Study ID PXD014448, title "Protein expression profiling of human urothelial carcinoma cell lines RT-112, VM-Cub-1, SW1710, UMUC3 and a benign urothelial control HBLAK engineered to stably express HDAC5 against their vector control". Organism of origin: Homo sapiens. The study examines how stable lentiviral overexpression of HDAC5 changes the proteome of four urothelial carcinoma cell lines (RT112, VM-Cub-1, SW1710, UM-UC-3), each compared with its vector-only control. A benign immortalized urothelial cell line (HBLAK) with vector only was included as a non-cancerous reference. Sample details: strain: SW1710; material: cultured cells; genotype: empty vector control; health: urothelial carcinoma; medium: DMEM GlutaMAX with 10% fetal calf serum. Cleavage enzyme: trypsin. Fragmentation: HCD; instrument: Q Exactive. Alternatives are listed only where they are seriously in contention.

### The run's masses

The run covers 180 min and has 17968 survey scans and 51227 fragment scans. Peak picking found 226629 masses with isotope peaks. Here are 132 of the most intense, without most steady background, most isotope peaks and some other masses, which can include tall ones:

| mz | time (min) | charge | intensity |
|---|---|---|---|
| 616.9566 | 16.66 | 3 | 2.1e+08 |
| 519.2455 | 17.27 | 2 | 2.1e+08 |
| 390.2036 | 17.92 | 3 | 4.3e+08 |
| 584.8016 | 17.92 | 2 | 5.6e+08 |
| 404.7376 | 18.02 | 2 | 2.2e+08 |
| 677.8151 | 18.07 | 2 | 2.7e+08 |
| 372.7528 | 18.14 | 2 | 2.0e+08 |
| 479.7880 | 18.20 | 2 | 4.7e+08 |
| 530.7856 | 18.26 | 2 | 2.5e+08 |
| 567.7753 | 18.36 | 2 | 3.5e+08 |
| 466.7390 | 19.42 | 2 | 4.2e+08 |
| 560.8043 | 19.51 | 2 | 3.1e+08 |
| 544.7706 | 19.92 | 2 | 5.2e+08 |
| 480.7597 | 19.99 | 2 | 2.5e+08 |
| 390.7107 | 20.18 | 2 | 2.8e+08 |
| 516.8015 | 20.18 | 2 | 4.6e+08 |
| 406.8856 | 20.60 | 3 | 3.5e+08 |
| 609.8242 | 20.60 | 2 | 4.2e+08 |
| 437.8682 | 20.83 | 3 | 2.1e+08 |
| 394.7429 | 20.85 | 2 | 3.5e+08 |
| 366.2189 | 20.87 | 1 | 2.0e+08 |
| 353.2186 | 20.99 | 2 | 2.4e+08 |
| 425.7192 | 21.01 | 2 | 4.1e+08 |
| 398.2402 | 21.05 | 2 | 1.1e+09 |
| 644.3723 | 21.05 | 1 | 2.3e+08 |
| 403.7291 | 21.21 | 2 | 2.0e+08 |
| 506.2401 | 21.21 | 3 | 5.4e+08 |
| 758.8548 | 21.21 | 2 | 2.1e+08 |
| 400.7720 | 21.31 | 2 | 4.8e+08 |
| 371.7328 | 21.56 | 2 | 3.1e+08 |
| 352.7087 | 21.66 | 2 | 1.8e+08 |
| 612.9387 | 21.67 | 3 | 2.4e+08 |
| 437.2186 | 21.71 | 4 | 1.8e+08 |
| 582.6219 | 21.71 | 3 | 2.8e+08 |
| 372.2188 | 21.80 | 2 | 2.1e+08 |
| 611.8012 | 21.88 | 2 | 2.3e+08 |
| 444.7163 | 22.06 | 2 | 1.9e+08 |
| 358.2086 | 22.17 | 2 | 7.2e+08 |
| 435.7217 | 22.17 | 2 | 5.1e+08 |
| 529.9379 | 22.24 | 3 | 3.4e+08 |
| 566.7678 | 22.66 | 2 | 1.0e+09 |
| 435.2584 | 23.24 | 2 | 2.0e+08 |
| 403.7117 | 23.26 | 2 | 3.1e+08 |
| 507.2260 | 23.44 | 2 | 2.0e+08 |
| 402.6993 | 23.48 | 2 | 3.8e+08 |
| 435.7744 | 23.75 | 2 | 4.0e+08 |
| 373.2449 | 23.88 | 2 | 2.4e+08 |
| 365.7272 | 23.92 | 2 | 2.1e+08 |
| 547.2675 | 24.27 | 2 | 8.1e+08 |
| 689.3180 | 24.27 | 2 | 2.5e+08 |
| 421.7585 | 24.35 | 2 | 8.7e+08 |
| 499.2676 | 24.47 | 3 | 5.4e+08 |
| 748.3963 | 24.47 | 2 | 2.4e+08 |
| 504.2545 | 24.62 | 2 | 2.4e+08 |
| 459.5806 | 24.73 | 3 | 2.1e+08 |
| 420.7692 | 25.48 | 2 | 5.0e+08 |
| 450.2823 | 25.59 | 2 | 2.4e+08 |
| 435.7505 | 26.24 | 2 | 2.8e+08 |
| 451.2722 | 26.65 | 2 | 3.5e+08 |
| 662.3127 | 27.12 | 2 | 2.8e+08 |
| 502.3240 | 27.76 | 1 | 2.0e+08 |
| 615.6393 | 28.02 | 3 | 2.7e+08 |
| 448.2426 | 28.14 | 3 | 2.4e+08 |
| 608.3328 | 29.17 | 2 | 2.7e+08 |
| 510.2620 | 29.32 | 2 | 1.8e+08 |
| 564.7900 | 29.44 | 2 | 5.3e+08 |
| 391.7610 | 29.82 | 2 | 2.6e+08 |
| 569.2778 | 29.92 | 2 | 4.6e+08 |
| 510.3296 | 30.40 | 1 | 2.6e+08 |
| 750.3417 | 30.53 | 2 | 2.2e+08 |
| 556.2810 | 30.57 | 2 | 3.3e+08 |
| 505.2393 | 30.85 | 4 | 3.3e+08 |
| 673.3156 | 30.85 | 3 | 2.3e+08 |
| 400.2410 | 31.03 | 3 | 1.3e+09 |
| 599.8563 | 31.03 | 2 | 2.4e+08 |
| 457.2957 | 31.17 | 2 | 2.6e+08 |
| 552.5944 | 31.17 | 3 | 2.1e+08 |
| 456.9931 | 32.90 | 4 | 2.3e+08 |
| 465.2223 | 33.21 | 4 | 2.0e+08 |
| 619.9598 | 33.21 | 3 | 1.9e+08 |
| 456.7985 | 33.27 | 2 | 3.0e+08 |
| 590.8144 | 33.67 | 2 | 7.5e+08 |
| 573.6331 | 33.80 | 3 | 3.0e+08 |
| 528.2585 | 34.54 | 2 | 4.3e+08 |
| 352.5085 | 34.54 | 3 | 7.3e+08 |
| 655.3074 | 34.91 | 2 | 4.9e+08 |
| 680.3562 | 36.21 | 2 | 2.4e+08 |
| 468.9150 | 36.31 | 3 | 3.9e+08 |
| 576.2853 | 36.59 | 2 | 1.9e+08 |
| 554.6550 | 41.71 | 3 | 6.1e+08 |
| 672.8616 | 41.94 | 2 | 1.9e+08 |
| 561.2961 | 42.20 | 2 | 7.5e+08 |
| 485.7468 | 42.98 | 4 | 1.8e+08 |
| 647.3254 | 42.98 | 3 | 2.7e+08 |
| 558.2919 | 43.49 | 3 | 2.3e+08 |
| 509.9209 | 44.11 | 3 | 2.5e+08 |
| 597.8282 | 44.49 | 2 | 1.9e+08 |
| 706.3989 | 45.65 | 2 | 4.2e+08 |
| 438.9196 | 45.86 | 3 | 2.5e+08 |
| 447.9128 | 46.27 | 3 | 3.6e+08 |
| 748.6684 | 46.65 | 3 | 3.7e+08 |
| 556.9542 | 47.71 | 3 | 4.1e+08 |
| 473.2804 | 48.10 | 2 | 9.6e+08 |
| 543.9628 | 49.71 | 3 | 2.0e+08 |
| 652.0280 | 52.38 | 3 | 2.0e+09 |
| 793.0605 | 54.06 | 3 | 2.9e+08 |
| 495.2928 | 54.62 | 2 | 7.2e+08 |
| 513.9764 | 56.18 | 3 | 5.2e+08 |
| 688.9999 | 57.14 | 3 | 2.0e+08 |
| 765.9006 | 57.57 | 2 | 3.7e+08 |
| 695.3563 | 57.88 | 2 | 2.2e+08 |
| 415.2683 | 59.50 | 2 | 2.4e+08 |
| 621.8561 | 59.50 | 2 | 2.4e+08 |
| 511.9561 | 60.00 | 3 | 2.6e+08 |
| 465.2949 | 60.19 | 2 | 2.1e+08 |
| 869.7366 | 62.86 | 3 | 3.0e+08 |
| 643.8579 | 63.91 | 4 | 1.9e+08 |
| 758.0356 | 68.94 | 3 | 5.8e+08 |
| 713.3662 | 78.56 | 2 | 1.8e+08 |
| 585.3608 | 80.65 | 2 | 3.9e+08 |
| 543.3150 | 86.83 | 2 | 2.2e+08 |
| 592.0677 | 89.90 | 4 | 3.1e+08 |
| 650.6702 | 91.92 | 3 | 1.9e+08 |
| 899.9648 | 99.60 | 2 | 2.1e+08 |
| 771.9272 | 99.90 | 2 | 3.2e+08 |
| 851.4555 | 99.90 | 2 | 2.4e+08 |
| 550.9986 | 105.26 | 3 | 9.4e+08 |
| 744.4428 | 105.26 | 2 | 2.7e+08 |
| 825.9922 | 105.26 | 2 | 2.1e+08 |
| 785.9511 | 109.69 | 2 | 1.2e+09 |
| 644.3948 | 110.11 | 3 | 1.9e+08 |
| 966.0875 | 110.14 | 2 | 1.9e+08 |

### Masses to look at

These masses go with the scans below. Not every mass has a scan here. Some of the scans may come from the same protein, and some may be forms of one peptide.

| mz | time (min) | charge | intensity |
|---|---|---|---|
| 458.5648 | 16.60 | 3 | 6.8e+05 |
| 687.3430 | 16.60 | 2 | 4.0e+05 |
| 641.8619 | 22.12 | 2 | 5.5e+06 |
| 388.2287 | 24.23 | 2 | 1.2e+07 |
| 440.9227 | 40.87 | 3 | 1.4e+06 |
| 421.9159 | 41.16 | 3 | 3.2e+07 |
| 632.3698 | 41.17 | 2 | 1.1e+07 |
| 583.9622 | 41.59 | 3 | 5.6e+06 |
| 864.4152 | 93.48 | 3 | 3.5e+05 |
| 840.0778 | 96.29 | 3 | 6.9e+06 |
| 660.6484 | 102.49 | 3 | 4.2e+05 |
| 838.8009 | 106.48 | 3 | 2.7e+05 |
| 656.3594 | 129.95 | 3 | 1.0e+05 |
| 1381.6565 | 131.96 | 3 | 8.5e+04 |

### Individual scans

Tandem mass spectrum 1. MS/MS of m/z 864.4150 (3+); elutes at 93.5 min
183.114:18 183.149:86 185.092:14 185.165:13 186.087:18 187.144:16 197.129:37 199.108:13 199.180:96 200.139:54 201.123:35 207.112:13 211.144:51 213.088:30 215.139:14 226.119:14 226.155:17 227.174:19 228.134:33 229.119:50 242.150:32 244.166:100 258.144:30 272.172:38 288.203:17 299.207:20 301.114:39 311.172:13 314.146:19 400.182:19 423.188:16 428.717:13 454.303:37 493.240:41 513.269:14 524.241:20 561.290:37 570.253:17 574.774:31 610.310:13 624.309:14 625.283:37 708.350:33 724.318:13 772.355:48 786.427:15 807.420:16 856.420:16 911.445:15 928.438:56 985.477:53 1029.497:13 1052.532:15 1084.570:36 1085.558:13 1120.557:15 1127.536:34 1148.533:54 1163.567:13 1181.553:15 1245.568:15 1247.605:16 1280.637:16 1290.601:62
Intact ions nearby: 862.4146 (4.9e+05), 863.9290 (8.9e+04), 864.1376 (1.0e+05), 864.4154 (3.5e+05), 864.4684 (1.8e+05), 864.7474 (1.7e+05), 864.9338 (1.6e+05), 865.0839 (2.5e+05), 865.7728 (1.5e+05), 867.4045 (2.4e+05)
Peak annotations: 423.188 [y3 +M(+15.99)EK], 524.241 [y4 +T], 625.283 [y5 +T], 772.355 [y6 +F], 928.438 [y8 +GV], 1029.497 [y9 +T], 1245.568 [y11 +ES], 299.207 [b2 +(+57.02)-IK], 856.420 [b8], 428.717 [b8^2+], 985.477 [b9 +E], 493.240 [b9^2+], 1148.533 [b10 +Y], 574.774 [b10^2+], 1247.605 [b11 +V], 624.309 [b11^2+], 258.144 [y2-H2O], 561.290 [y5-CH4SO], 708.350 [y6-CH4SO], 807.420 [y7-CH4SO], 1280.637 [y12-CH4SO], 301.114 [internal GDAG]
Call: (+57.02)-IKWGDAGAEYVVESTGVFTTM(+15.99)EK
How sure: 35%
Next best: IK(+57.02)WGDAGAEYVVESTGVFTTM(+15.99)EK [30%]
Localization is not certain.
Protein: Glyceraldehyde-3-phosphate dehydrogenase (GAPDH, P04406), if the peptide is right

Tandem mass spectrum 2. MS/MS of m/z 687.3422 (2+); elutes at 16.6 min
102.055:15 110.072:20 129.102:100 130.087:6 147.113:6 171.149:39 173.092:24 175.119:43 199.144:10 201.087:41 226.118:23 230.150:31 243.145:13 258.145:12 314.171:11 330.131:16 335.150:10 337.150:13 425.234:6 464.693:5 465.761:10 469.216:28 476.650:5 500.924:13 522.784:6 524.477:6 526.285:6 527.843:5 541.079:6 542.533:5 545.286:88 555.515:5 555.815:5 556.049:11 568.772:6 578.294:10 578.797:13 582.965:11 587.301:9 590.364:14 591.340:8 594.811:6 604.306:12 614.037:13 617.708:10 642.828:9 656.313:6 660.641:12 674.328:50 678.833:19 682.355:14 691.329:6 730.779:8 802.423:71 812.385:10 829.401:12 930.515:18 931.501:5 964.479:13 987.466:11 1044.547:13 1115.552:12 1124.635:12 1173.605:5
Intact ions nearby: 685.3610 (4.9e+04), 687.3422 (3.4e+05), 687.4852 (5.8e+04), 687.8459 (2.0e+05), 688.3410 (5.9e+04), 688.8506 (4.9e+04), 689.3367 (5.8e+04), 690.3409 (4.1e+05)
Peak annotations: 175.119 [y1 +R], 335.150 [y2 +C(+57.02)], 545.286 [y4 +PL], 674.328 [y5 +E], 802.423 [y6 +K], 930.515 [y7 +K], 465.761 [y7^2+], 1044.547 [y8 +N], 522.784 [y8^2+], 1173.605 [y9 +E], 587.301 [y9^2+], 201.087 [b2 +AE], 330.131 [b3 +E], 829.401 [b7], 656.313 [y5-H2O], 578.294 [y9-H2O^2+], 578.797 [y9-NH3^2+], 642.828 [y10-H2O^2+], 682.355 [b6-H2O], 812.385 [b7-NH3], 173.092 [a2], 678.833 [prec-NH3^2+], 230.150 [internal KE-CO], 243.145 [internal NK], 258.145 [internal KE], 102.055 [immonium E]
Call: AEENKKEPLC(+57.02)R
How sure: 90%
Protein: Ubiquitin domain-containing protein UBFD1 (UBFD1, O14562)

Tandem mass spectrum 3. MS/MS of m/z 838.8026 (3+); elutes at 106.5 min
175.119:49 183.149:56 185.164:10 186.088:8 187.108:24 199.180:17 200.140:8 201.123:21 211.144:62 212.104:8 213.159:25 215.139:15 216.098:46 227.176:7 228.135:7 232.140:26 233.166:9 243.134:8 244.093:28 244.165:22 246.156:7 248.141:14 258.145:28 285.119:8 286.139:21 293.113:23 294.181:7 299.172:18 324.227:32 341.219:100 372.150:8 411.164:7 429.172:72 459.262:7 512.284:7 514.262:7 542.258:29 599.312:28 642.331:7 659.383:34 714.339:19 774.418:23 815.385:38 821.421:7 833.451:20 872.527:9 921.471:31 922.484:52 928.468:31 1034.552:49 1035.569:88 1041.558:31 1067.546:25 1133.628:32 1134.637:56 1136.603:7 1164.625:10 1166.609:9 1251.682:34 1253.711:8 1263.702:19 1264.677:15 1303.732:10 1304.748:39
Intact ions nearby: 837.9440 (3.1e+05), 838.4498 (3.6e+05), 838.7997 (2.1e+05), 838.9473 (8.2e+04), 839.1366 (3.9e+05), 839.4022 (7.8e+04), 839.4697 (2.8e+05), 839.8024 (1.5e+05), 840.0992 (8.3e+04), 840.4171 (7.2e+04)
Peak annotations: 244.165 [y2 +PK], 341.219 [y3 +P], 228.135 [y4^2+ +N], 512.284 [y5 +G], 599.312 [y6 +S], 714.339 [y7 +D], 815.385 [y8 +T], 928.468 [y9 +I], 1041.558 [y10 +I], 1251.682 [y12 +PI], 872.527 [b8], 1035.569 [b9 +Y], 1164.625 [b10 +E], 1263.702 [b11 +V], 324.227 [internal PII]
Call: IKFLEAGIYEVPIIITDSGNPPK
How sure: 99%
Protein: Cadherin-2 (CDH2, P19022)

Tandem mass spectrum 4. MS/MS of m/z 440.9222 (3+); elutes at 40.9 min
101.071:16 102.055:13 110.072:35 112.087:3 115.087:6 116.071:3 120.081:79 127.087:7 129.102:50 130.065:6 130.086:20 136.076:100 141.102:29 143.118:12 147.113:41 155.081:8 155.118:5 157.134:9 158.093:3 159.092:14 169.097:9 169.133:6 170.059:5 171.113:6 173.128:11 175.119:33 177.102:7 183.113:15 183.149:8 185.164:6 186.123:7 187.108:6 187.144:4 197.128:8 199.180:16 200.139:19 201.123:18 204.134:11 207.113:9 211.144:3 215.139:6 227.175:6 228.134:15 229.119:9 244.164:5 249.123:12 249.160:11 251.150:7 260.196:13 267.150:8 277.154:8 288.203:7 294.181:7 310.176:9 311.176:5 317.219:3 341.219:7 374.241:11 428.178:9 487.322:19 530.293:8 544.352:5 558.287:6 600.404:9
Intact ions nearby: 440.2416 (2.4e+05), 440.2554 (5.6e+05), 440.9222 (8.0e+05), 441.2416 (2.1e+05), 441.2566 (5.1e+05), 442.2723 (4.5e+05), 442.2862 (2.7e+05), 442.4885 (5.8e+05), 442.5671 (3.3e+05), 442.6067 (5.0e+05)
Peak annotations: 147.113 [y1 +K], 260.196 [y2 +L], 374.241 [y3 +N], 487.322 [y4 +I], 244.164 [y4^2+], 600.404 [y5 +I], 186.123 [b1 +(+57.02)-K], 558.287 [b5], 129.102 [y1-H2O], 130.086 [y1-NH3], 428.178 [b4-NH3], 530.293 [a5], 341.219 [internal IIN], 136.076 [immonium Y]
Call: (+57.02)-KSDGIYIINLK
How sure: 70%
Next best: K(+57.02)SDGIYIINLK [5%]
Localization is not certain.
Protein: Small ribosomal subunit protein uS2 (RPSA, P08865) (or a close relative), if the peptide is right

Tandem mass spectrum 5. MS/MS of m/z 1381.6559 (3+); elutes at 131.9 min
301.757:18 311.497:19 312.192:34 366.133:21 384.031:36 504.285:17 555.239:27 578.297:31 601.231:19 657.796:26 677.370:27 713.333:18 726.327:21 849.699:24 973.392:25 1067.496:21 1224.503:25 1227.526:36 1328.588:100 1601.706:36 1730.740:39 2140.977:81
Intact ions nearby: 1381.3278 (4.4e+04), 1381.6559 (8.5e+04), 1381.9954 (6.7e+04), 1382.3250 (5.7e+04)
Peak annotations: 578.297 [y5], 677.370 [y6 +V], 1067.496 [y10], 1227.526 [y11 +C(+57.02)], 1328.588 [y12 +T], 1601.706 [y14 +C(+57.02)I], 1730.740 [y15 +E], 2140.977 [y19], 312.192 [internal PTL], 555.239 [internal PENVD]
Call: TQPENVDGNTWAQVIALYPTLVEC(+57.02)ITC(+57.02)SSSEVC(+57.02)SALK as its M+2 isotope
How sure: 25%
Next best: TQPENVDGN(+0.98)TWAQVIALYPTLVEC(+57.02)ITC(+57.02)SSSEVC(+57.02)SALK as its M+1 isotope [15%]; TQPEN(+0.98)VDGNTWAQVIALYPTLVEC(+57.02)ITC(+57.02)SSSEVC(+57.02)SALK as its M+1 isotope [10%]
The 1 Da shift has two readings: isotope or deamidation.
Protein: Protein MON2 homolog (MON2, Q7Z3U7), if the peptide is right

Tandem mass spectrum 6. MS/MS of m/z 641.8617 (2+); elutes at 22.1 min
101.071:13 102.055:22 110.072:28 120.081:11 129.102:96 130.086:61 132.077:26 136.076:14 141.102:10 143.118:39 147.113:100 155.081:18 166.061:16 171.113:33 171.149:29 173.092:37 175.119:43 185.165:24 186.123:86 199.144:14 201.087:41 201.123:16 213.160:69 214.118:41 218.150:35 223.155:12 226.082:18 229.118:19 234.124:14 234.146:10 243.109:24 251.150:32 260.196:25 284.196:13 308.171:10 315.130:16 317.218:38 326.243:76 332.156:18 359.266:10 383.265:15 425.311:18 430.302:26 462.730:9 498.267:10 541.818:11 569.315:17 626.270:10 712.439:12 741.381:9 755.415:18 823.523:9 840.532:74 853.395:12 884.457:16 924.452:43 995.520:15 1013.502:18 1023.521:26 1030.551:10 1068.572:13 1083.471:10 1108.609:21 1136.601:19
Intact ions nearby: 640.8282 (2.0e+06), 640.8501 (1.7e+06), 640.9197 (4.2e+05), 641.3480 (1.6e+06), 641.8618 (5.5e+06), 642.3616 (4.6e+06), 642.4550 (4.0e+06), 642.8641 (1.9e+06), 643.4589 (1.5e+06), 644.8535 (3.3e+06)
Peak annotations: 147.113 [y1 +K], 260.196 [y2 +L], 359.266 [y3 +V], 840.532 [y7], 541.818 [y9^2+ +NQ], 201.087 [b2 +AE], 315.130 [b3 +N], 924.452 [b8], 462.730 [b8^2+], 1023.521 [b9 +V], 1136.601 [b10 +L], 129.102 [y1-H2O], 130.086 [y1-NH3], 173.092 [a2], 995.520 [a9], 1108.609 [a10], 101.071 [immonium Q], 102.055 [immonium E]
Call: AENQPIRDVLK
How sure: 99%
Protein: Leucine-rich PPR motif-containing protein, mitochondrial (LRPPRC, P42704)

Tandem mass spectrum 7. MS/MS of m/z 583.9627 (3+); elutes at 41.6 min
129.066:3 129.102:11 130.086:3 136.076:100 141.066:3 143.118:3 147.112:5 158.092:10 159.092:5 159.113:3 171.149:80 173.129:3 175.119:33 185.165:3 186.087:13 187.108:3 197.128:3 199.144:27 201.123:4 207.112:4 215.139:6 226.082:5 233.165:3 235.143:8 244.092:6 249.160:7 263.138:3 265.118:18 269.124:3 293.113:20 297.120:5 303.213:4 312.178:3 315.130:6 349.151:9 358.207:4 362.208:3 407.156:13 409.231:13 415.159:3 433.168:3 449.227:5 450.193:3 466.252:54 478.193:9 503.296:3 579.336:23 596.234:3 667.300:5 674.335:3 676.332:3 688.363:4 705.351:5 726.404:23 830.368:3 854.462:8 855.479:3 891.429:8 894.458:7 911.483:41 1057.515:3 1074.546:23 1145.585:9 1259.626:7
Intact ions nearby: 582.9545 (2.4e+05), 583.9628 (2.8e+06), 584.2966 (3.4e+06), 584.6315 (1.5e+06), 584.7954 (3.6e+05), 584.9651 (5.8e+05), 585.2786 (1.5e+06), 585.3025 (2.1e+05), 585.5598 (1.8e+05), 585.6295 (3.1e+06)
Peak annotations: 175.119 [y1 +R], 312.178 [y2 +H], 409.231 [y3 +P], 466.252 [y4 +G], 579.336 [y5 +I], 726.404 [y6 +F], 854.462 [y7 +Q], 911.483 [y8 +G], 1074.546 [y9 +Y], 1145.585 [y10 +A], 1259.626 [y11 +N], 199.144 [b2 +VV], 362.208 [b3 +Y], 676.332 [b6 +ENA], 158.092 [y1-NH3], 449.227 [y4-NH3], 894.458 [y8-NH3], 1057.515 [y9-NH3], 171.149 [a2], 186.087 [internal NA], 226.082 [internal EN-H2O], 235.143 [internal VY-CO], 244.092 [internal EN], 263.138 [internal VY], 265.118 [internal YE-CO], 293.113 [internal YE], 297.120 [internal ENA-H2O], 315.130 [internal ENA], 349.151 [internal NAY], 407.156 [internal YEN], 478.193 [internal YENA], 136.076 [immonium Y]
Call: VVYENAYGQFIGPHR
How sure: 99%
Protein: Thioredoxin reductase 1, cytoplasmic (TXNRD1, Q16881)

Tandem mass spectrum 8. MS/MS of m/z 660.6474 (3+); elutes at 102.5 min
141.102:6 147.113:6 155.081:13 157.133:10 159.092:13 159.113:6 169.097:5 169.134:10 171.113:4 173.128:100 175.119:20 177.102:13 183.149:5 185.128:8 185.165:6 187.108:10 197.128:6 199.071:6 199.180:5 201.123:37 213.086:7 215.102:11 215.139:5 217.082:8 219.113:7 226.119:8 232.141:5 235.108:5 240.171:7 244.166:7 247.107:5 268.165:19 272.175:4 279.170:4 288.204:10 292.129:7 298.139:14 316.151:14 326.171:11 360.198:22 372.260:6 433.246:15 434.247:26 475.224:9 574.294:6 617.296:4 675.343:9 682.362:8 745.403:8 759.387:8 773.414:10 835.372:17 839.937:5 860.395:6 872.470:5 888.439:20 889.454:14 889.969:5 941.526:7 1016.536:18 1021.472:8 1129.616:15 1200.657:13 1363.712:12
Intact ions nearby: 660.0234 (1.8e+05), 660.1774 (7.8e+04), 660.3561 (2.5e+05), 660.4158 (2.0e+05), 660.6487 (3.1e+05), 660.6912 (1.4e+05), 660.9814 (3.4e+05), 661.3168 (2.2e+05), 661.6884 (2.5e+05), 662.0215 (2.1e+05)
Peak annotations: 175.119 [y1 +R], 360.198 [y3 +GQ], 475.224 [y4 +D], 574.294 [y5 +V], 675.343 [y6 +T], 835.372 [y7 +C(+57.02)], 1021.472 [y9 +SV], 292.129 [b2 +(+57.02)-FS], 617.296 [b5 +PDL], 860.395 [b7 +WG], 177.102 [a1], 298.139 [internal TVD-H2O], 316.151 [internal TVD], 326.171 [internal PDL], 159.092 [immonium W]
Call: (+57.02)-FSPDLWGVSVC(+57.02)TVDGQR
How sure: 70%
Protein: Glutaminase kidney isoform, mitochondrial (GLS, O94925), if the peptide is right

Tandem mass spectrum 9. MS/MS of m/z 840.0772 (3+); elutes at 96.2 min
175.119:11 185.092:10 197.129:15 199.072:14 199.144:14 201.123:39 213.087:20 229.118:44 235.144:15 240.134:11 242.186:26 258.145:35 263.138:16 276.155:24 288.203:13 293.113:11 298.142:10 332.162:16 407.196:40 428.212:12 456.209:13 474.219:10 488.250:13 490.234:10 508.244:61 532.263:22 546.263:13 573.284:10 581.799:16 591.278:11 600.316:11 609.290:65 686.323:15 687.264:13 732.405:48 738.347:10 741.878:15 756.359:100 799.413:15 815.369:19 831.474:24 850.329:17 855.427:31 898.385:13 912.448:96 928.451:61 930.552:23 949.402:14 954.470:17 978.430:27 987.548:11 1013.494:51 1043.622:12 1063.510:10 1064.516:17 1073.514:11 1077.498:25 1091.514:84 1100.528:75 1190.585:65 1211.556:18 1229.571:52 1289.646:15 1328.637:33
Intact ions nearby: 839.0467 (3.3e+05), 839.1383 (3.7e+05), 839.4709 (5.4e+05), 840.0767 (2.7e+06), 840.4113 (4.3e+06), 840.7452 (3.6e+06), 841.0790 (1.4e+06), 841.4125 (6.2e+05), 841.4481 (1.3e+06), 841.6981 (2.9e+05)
Peak annotations: 276.155 [y2 +EK], 407.196 [y3 +M], 508.244 [y4 +T], 609.290 [y5 +T], 756.359 [y6 +F], 855.427 [y7 +V], 912.448 [y8 +G], 1013.494 [y9 +T], 1100.528 [y10 +S], 1229.571 [y11 +E], 1328.637 [y12 +V], 242.186 [b2 +IK], 600.316 [b5 +WGD], 799.413 [b8 +AGA], 928.451 [b9 +E], 1091.514 [b10 +Y], 546.263 [b10^2+], 1190.585 [b11 +V], 1289.646 [b12 +V], 258.145 [y2-H2O], 490.234 [y4-H2O], 591.278 [y5-H2O], 738.347 [y6-H2O], 1211.556 [y11-H2O], 1073.514 [b10-H2O], 199.144 [internal VV], 201.123 [internal VE-CO], 229.118 [internal VE], 235.144 [internal YV-CO], 263.138 [internal YV], 293.113 [internal EY]
Call: IKWGDAGAEYVVESTGVFTTMEK
How sure: 99%
Protein: Glyceraldehyde-3-phosphate dehydrogenase (GAPDH, P04406)

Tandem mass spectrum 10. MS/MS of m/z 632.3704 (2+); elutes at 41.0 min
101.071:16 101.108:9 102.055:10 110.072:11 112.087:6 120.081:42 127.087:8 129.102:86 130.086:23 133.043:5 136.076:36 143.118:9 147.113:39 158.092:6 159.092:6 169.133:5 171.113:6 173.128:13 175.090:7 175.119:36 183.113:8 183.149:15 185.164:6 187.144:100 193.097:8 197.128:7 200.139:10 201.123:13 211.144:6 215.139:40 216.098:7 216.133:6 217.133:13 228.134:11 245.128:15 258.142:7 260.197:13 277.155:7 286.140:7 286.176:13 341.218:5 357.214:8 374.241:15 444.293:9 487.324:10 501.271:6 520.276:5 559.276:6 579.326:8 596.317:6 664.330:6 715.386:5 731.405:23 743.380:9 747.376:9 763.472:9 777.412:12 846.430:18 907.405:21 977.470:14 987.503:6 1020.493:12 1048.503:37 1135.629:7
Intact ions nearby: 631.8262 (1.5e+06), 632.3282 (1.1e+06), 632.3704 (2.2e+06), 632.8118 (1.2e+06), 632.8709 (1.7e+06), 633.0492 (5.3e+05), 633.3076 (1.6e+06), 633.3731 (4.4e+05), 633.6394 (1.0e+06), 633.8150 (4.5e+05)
Peak annotations: 147.113 [y1 +K], 260.197 [y2 +L], 374.241 [y3 +N], 487.324 [y4 +I], 763.472 [y6 +YI], 1135.629 [y10], 216.133 [b2 +KS], 501.271 [b5 +DGI], 664.330 [b6 +Y], 777.412 [b7 +I], 129.102 [y1-H2O], 130.086 [y1-NH3], 357.214 [y3-NH3], 987.503 [b9-NH3], 101.108 [a1], 286.140 [internal DGI], 341.218 [internal IIN], 136.076 [immonium Y]
Call: KSDGIYIINLK
How sure: 99%
Protein: Small ribosomal subunit protein uS2 (RPSA, P08865) (or a close relative)

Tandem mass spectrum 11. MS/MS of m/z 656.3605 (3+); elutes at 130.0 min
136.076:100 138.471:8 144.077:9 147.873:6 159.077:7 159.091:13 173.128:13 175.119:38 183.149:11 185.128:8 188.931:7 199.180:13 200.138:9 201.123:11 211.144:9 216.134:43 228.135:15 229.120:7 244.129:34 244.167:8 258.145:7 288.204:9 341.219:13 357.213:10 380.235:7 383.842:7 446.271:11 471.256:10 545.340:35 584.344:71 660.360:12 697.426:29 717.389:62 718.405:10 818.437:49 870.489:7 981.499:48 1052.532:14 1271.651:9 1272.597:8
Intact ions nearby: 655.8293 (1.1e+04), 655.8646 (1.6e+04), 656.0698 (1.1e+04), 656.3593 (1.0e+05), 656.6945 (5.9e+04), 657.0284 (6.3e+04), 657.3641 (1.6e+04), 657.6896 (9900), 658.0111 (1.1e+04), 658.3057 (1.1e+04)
Peak annotations: 175.119 [y1 +R], 288.204 [y2 +L], 446.271 [y4 +SA], 545.340 [y5 +V], 717.389 [y7 +GD], 818.437 [y8 +T], 981.499 [y9 +Y], 1052.532 [y10 +A], 244.129 [b2 +(+57.02)-SV], 357.213 [b3 +I], 471.256 [b4 +N], 584.344 [b5 +L], 697.426 [b6 +L], 216.134 [a2], 159.077 [internal TG], 185.128 [internal AL], 200.138 [internal IN-CO], 228.135 [internal IN], 258.145 [internal VSA], 341.219 [internal INL], 136.076 [immonium Y]
Call: (+57.02)-SVINLLFAAYTGDVSALR
How sure: 70%
Protein: Glutaminase kidney isoform, mitochondrial (GLS, O94925), if the peptide is right

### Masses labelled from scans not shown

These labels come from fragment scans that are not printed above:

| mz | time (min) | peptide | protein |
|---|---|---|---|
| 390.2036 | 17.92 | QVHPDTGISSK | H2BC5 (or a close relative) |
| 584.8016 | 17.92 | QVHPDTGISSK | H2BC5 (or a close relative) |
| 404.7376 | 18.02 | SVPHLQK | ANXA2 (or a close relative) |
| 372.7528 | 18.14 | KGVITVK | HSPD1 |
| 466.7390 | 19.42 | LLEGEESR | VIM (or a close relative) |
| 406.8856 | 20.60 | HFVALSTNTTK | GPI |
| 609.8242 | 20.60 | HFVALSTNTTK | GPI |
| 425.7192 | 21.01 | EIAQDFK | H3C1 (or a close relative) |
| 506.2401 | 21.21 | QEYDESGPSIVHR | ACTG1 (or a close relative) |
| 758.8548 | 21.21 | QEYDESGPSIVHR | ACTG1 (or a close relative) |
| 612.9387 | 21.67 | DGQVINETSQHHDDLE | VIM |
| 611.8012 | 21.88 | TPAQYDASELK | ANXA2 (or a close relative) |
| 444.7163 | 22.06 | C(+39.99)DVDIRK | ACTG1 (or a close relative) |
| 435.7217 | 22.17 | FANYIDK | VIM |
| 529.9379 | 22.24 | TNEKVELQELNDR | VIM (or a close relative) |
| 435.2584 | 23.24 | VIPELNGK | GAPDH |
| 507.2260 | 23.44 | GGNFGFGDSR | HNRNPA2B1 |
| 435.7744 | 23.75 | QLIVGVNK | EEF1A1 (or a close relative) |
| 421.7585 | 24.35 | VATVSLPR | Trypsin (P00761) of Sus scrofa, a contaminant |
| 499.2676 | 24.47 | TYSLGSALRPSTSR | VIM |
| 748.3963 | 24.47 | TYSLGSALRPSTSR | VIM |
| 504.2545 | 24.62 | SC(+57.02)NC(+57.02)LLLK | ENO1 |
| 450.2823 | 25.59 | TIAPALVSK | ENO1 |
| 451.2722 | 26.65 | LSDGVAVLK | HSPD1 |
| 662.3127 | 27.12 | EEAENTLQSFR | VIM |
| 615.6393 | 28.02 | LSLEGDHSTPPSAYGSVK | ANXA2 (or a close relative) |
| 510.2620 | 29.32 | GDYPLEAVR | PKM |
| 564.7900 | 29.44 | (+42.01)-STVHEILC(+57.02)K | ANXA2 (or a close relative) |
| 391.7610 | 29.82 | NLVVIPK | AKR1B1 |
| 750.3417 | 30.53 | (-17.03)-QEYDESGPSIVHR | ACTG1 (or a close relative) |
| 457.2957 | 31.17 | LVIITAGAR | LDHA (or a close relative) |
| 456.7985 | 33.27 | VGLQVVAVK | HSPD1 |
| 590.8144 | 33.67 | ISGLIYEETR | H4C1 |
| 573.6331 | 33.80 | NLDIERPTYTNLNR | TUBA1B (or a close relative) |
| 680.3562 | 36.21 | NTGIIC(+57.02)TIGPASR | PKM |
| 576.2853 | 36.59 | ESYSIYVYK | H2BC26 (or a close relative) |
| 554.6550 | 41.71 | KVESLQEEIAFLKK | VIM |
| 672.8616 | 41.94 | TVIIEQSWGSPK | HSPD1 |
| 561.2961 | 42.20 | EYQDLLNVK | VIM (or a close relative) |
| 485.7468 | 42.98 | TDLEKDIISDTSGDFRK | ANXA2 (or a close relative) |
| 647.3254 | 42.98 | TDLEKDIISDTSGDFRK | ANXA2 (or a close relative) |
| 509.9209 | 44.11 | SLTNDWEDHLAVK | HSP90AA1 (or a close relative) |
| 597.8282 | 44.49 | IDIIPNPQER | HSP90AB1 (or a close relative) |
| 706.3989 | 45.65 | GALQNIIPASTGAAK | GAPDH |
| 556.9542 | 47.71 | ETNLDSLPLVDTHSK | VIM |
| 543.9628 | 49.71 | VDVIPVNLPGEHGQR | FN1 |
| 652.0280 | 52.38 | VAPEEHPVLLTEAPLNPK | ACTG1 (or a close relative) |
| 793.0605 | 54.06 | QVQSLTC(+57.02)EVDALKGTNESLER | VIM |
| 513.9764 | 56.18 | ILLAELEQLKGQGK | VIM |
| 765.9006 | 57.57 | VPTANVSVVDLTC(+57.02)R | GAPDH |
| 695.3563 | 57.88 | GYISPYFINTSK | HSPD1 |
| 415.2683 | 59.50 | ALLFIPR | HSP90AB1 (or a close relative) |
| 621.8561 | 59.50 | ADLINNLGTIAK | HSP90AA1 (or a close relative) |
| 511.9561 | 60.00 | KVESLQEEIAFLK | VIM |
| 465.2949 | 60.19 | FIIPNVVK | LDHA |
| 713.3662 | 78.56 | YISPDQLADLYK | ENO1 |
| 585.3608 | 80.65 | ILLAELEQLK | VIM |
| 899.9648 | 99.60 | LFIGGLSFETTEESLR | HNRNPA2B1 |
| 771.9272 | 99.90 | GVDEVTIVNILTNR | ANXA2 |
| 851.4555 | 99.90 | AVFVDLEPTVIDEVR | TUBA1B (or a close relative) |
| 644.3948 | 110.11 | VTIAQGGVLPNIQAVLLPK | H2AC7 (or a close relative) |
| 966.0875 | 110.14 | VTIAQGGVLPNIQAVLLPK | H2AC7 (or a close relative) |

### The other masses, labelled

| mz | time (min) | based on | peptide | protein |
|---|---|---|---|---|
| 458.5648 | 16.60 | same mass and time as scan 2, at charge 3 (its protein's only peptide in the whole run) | AEENKKEPLC(+57.02)R | UBFD1 (rests on one peptide) |
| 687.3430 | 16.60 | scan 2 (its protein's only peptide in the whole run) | AEENKKEPLC(+57.02)R | UBFD1 (rests on one peptide) |
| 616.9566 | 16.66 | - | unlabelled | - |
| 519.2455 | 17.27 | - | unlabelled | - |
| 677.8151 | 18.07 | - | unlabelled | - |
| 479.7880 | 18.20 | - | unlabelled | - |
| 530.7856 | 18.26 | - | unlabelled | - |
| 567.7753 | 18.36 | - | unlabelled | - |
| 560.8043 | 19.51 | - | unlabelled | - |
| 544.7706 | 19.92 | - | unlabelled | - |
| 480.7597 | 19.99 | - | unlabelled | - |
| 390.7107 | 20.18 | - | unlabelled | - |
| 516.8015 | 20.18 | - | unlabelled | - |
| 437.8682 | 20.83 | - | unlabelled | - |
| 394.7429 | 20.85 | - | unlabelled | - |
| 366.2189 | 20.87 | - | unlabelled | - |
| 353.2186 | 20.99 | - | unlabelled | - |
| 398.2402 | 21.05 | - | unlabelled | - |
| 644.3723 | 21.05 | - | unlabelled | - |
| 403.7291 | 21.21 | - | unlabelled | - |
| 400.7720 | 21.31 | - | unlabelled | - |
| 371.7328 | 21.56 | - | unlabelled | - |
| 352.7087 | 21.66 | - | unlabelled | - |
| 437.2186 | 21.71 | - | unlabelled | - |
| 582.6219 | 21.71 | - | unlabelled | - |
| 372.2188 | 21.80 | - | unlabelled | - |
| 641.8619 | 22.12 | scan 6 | AENQPIRDVLK | LRPPRC |
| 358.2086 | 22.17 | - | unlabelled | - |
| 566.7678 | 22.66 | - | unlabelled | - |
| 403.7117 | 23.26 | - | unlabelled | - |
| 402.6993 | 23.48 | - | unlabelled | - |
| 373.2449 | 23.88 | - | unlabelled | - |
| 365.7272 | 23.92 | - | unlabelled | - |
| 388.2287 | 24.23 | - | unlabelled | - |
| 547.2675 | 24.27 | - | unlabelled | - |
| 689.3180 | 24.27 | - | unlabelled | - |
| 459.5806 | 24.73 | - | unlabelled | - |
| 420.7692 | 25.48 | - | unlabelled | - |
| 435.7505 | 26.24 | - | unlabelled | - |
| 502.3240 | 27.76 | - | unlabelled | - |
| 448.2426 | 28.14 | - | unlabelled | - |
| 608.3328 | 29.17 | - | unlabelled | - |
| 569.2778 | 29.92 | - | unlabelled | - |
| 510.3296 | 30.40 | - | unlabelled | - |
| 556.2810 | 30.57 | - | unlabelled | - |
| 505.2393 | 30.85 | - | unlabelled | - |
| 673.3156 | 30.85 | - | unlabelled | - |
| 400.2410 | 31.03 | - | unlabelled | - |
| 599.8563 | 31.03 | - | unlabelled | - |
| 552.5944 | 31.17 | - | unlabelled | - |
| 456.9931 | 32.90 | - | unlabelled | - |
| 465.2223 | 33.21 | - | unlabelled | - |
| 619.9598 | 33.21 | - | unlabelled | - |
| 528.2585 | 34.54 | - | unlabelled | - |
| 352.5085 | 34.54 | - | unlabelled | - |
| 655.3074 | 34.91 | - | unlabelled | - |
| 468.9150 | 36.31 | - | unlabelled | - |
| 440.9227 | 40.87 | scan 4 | (+57.02)-KSDGIYIINLK (uncertain) | RPSA (or a close relative), if the peptide is right |
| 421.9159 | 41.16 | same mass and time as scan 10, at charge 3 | KSDGIYIINLK | RPSA (or a close relative) |
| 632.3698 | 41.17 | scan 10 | KSDGIYIINLK | RPSA (or a close relative) |
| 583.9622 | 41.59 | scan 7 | VVYENAYGQFIGPHR | TXNRD1 |
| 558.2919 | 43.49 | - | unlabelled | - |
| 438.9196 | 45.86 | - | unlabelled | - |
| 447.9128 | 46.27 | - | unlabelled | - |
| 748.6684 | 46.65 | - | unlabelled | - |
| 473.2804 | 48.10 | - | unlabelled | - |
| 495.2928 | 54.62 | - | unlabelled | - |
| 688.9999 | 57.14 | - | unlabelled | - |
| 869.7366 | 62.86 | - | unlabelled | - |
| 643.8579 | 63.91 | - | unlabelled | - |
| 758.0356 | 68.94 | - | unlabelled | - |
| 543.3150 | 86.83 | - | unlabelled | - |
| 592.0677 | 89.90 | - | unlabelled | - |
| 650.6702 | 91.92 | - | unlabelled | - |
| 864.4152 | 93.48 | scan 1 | (+57.02)-IKWGDAGAEYVVESTGVFTTM(+15.99)EK (only a guess) | GAPDH, if the peptide is right |
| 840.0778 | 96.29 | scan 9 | IKWGDAGAEYVVESTGVFTTMEK | GAPDH |
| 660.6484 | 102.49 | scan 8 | (+57.02)-FSPDLWGVSVC(+57.02)TVDGQR (uncertain) | GLS, if the peptide is right |
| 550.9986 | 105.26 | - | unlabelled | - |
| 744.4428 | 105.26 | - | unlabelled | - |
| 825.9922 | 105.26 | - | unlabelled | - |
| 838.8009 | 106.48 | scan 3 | IKFLEAGIYEVPIIITDSGNPPK | CDH2 |
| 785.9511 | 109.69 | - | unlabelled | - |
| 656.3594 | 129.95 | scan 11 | (+57.02)-SVINLLFAAYTGDVSALR (uncertain) | GLS, if the peptide is right |
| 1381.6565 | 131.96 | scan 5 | TQPENVDGNTWAQVIALYPTLVEC(+57.02)ITC(+57.02)SSSEVC(+57.02)SALK as its M+2 isotope (only a guess) | MON2, if the peptide is right |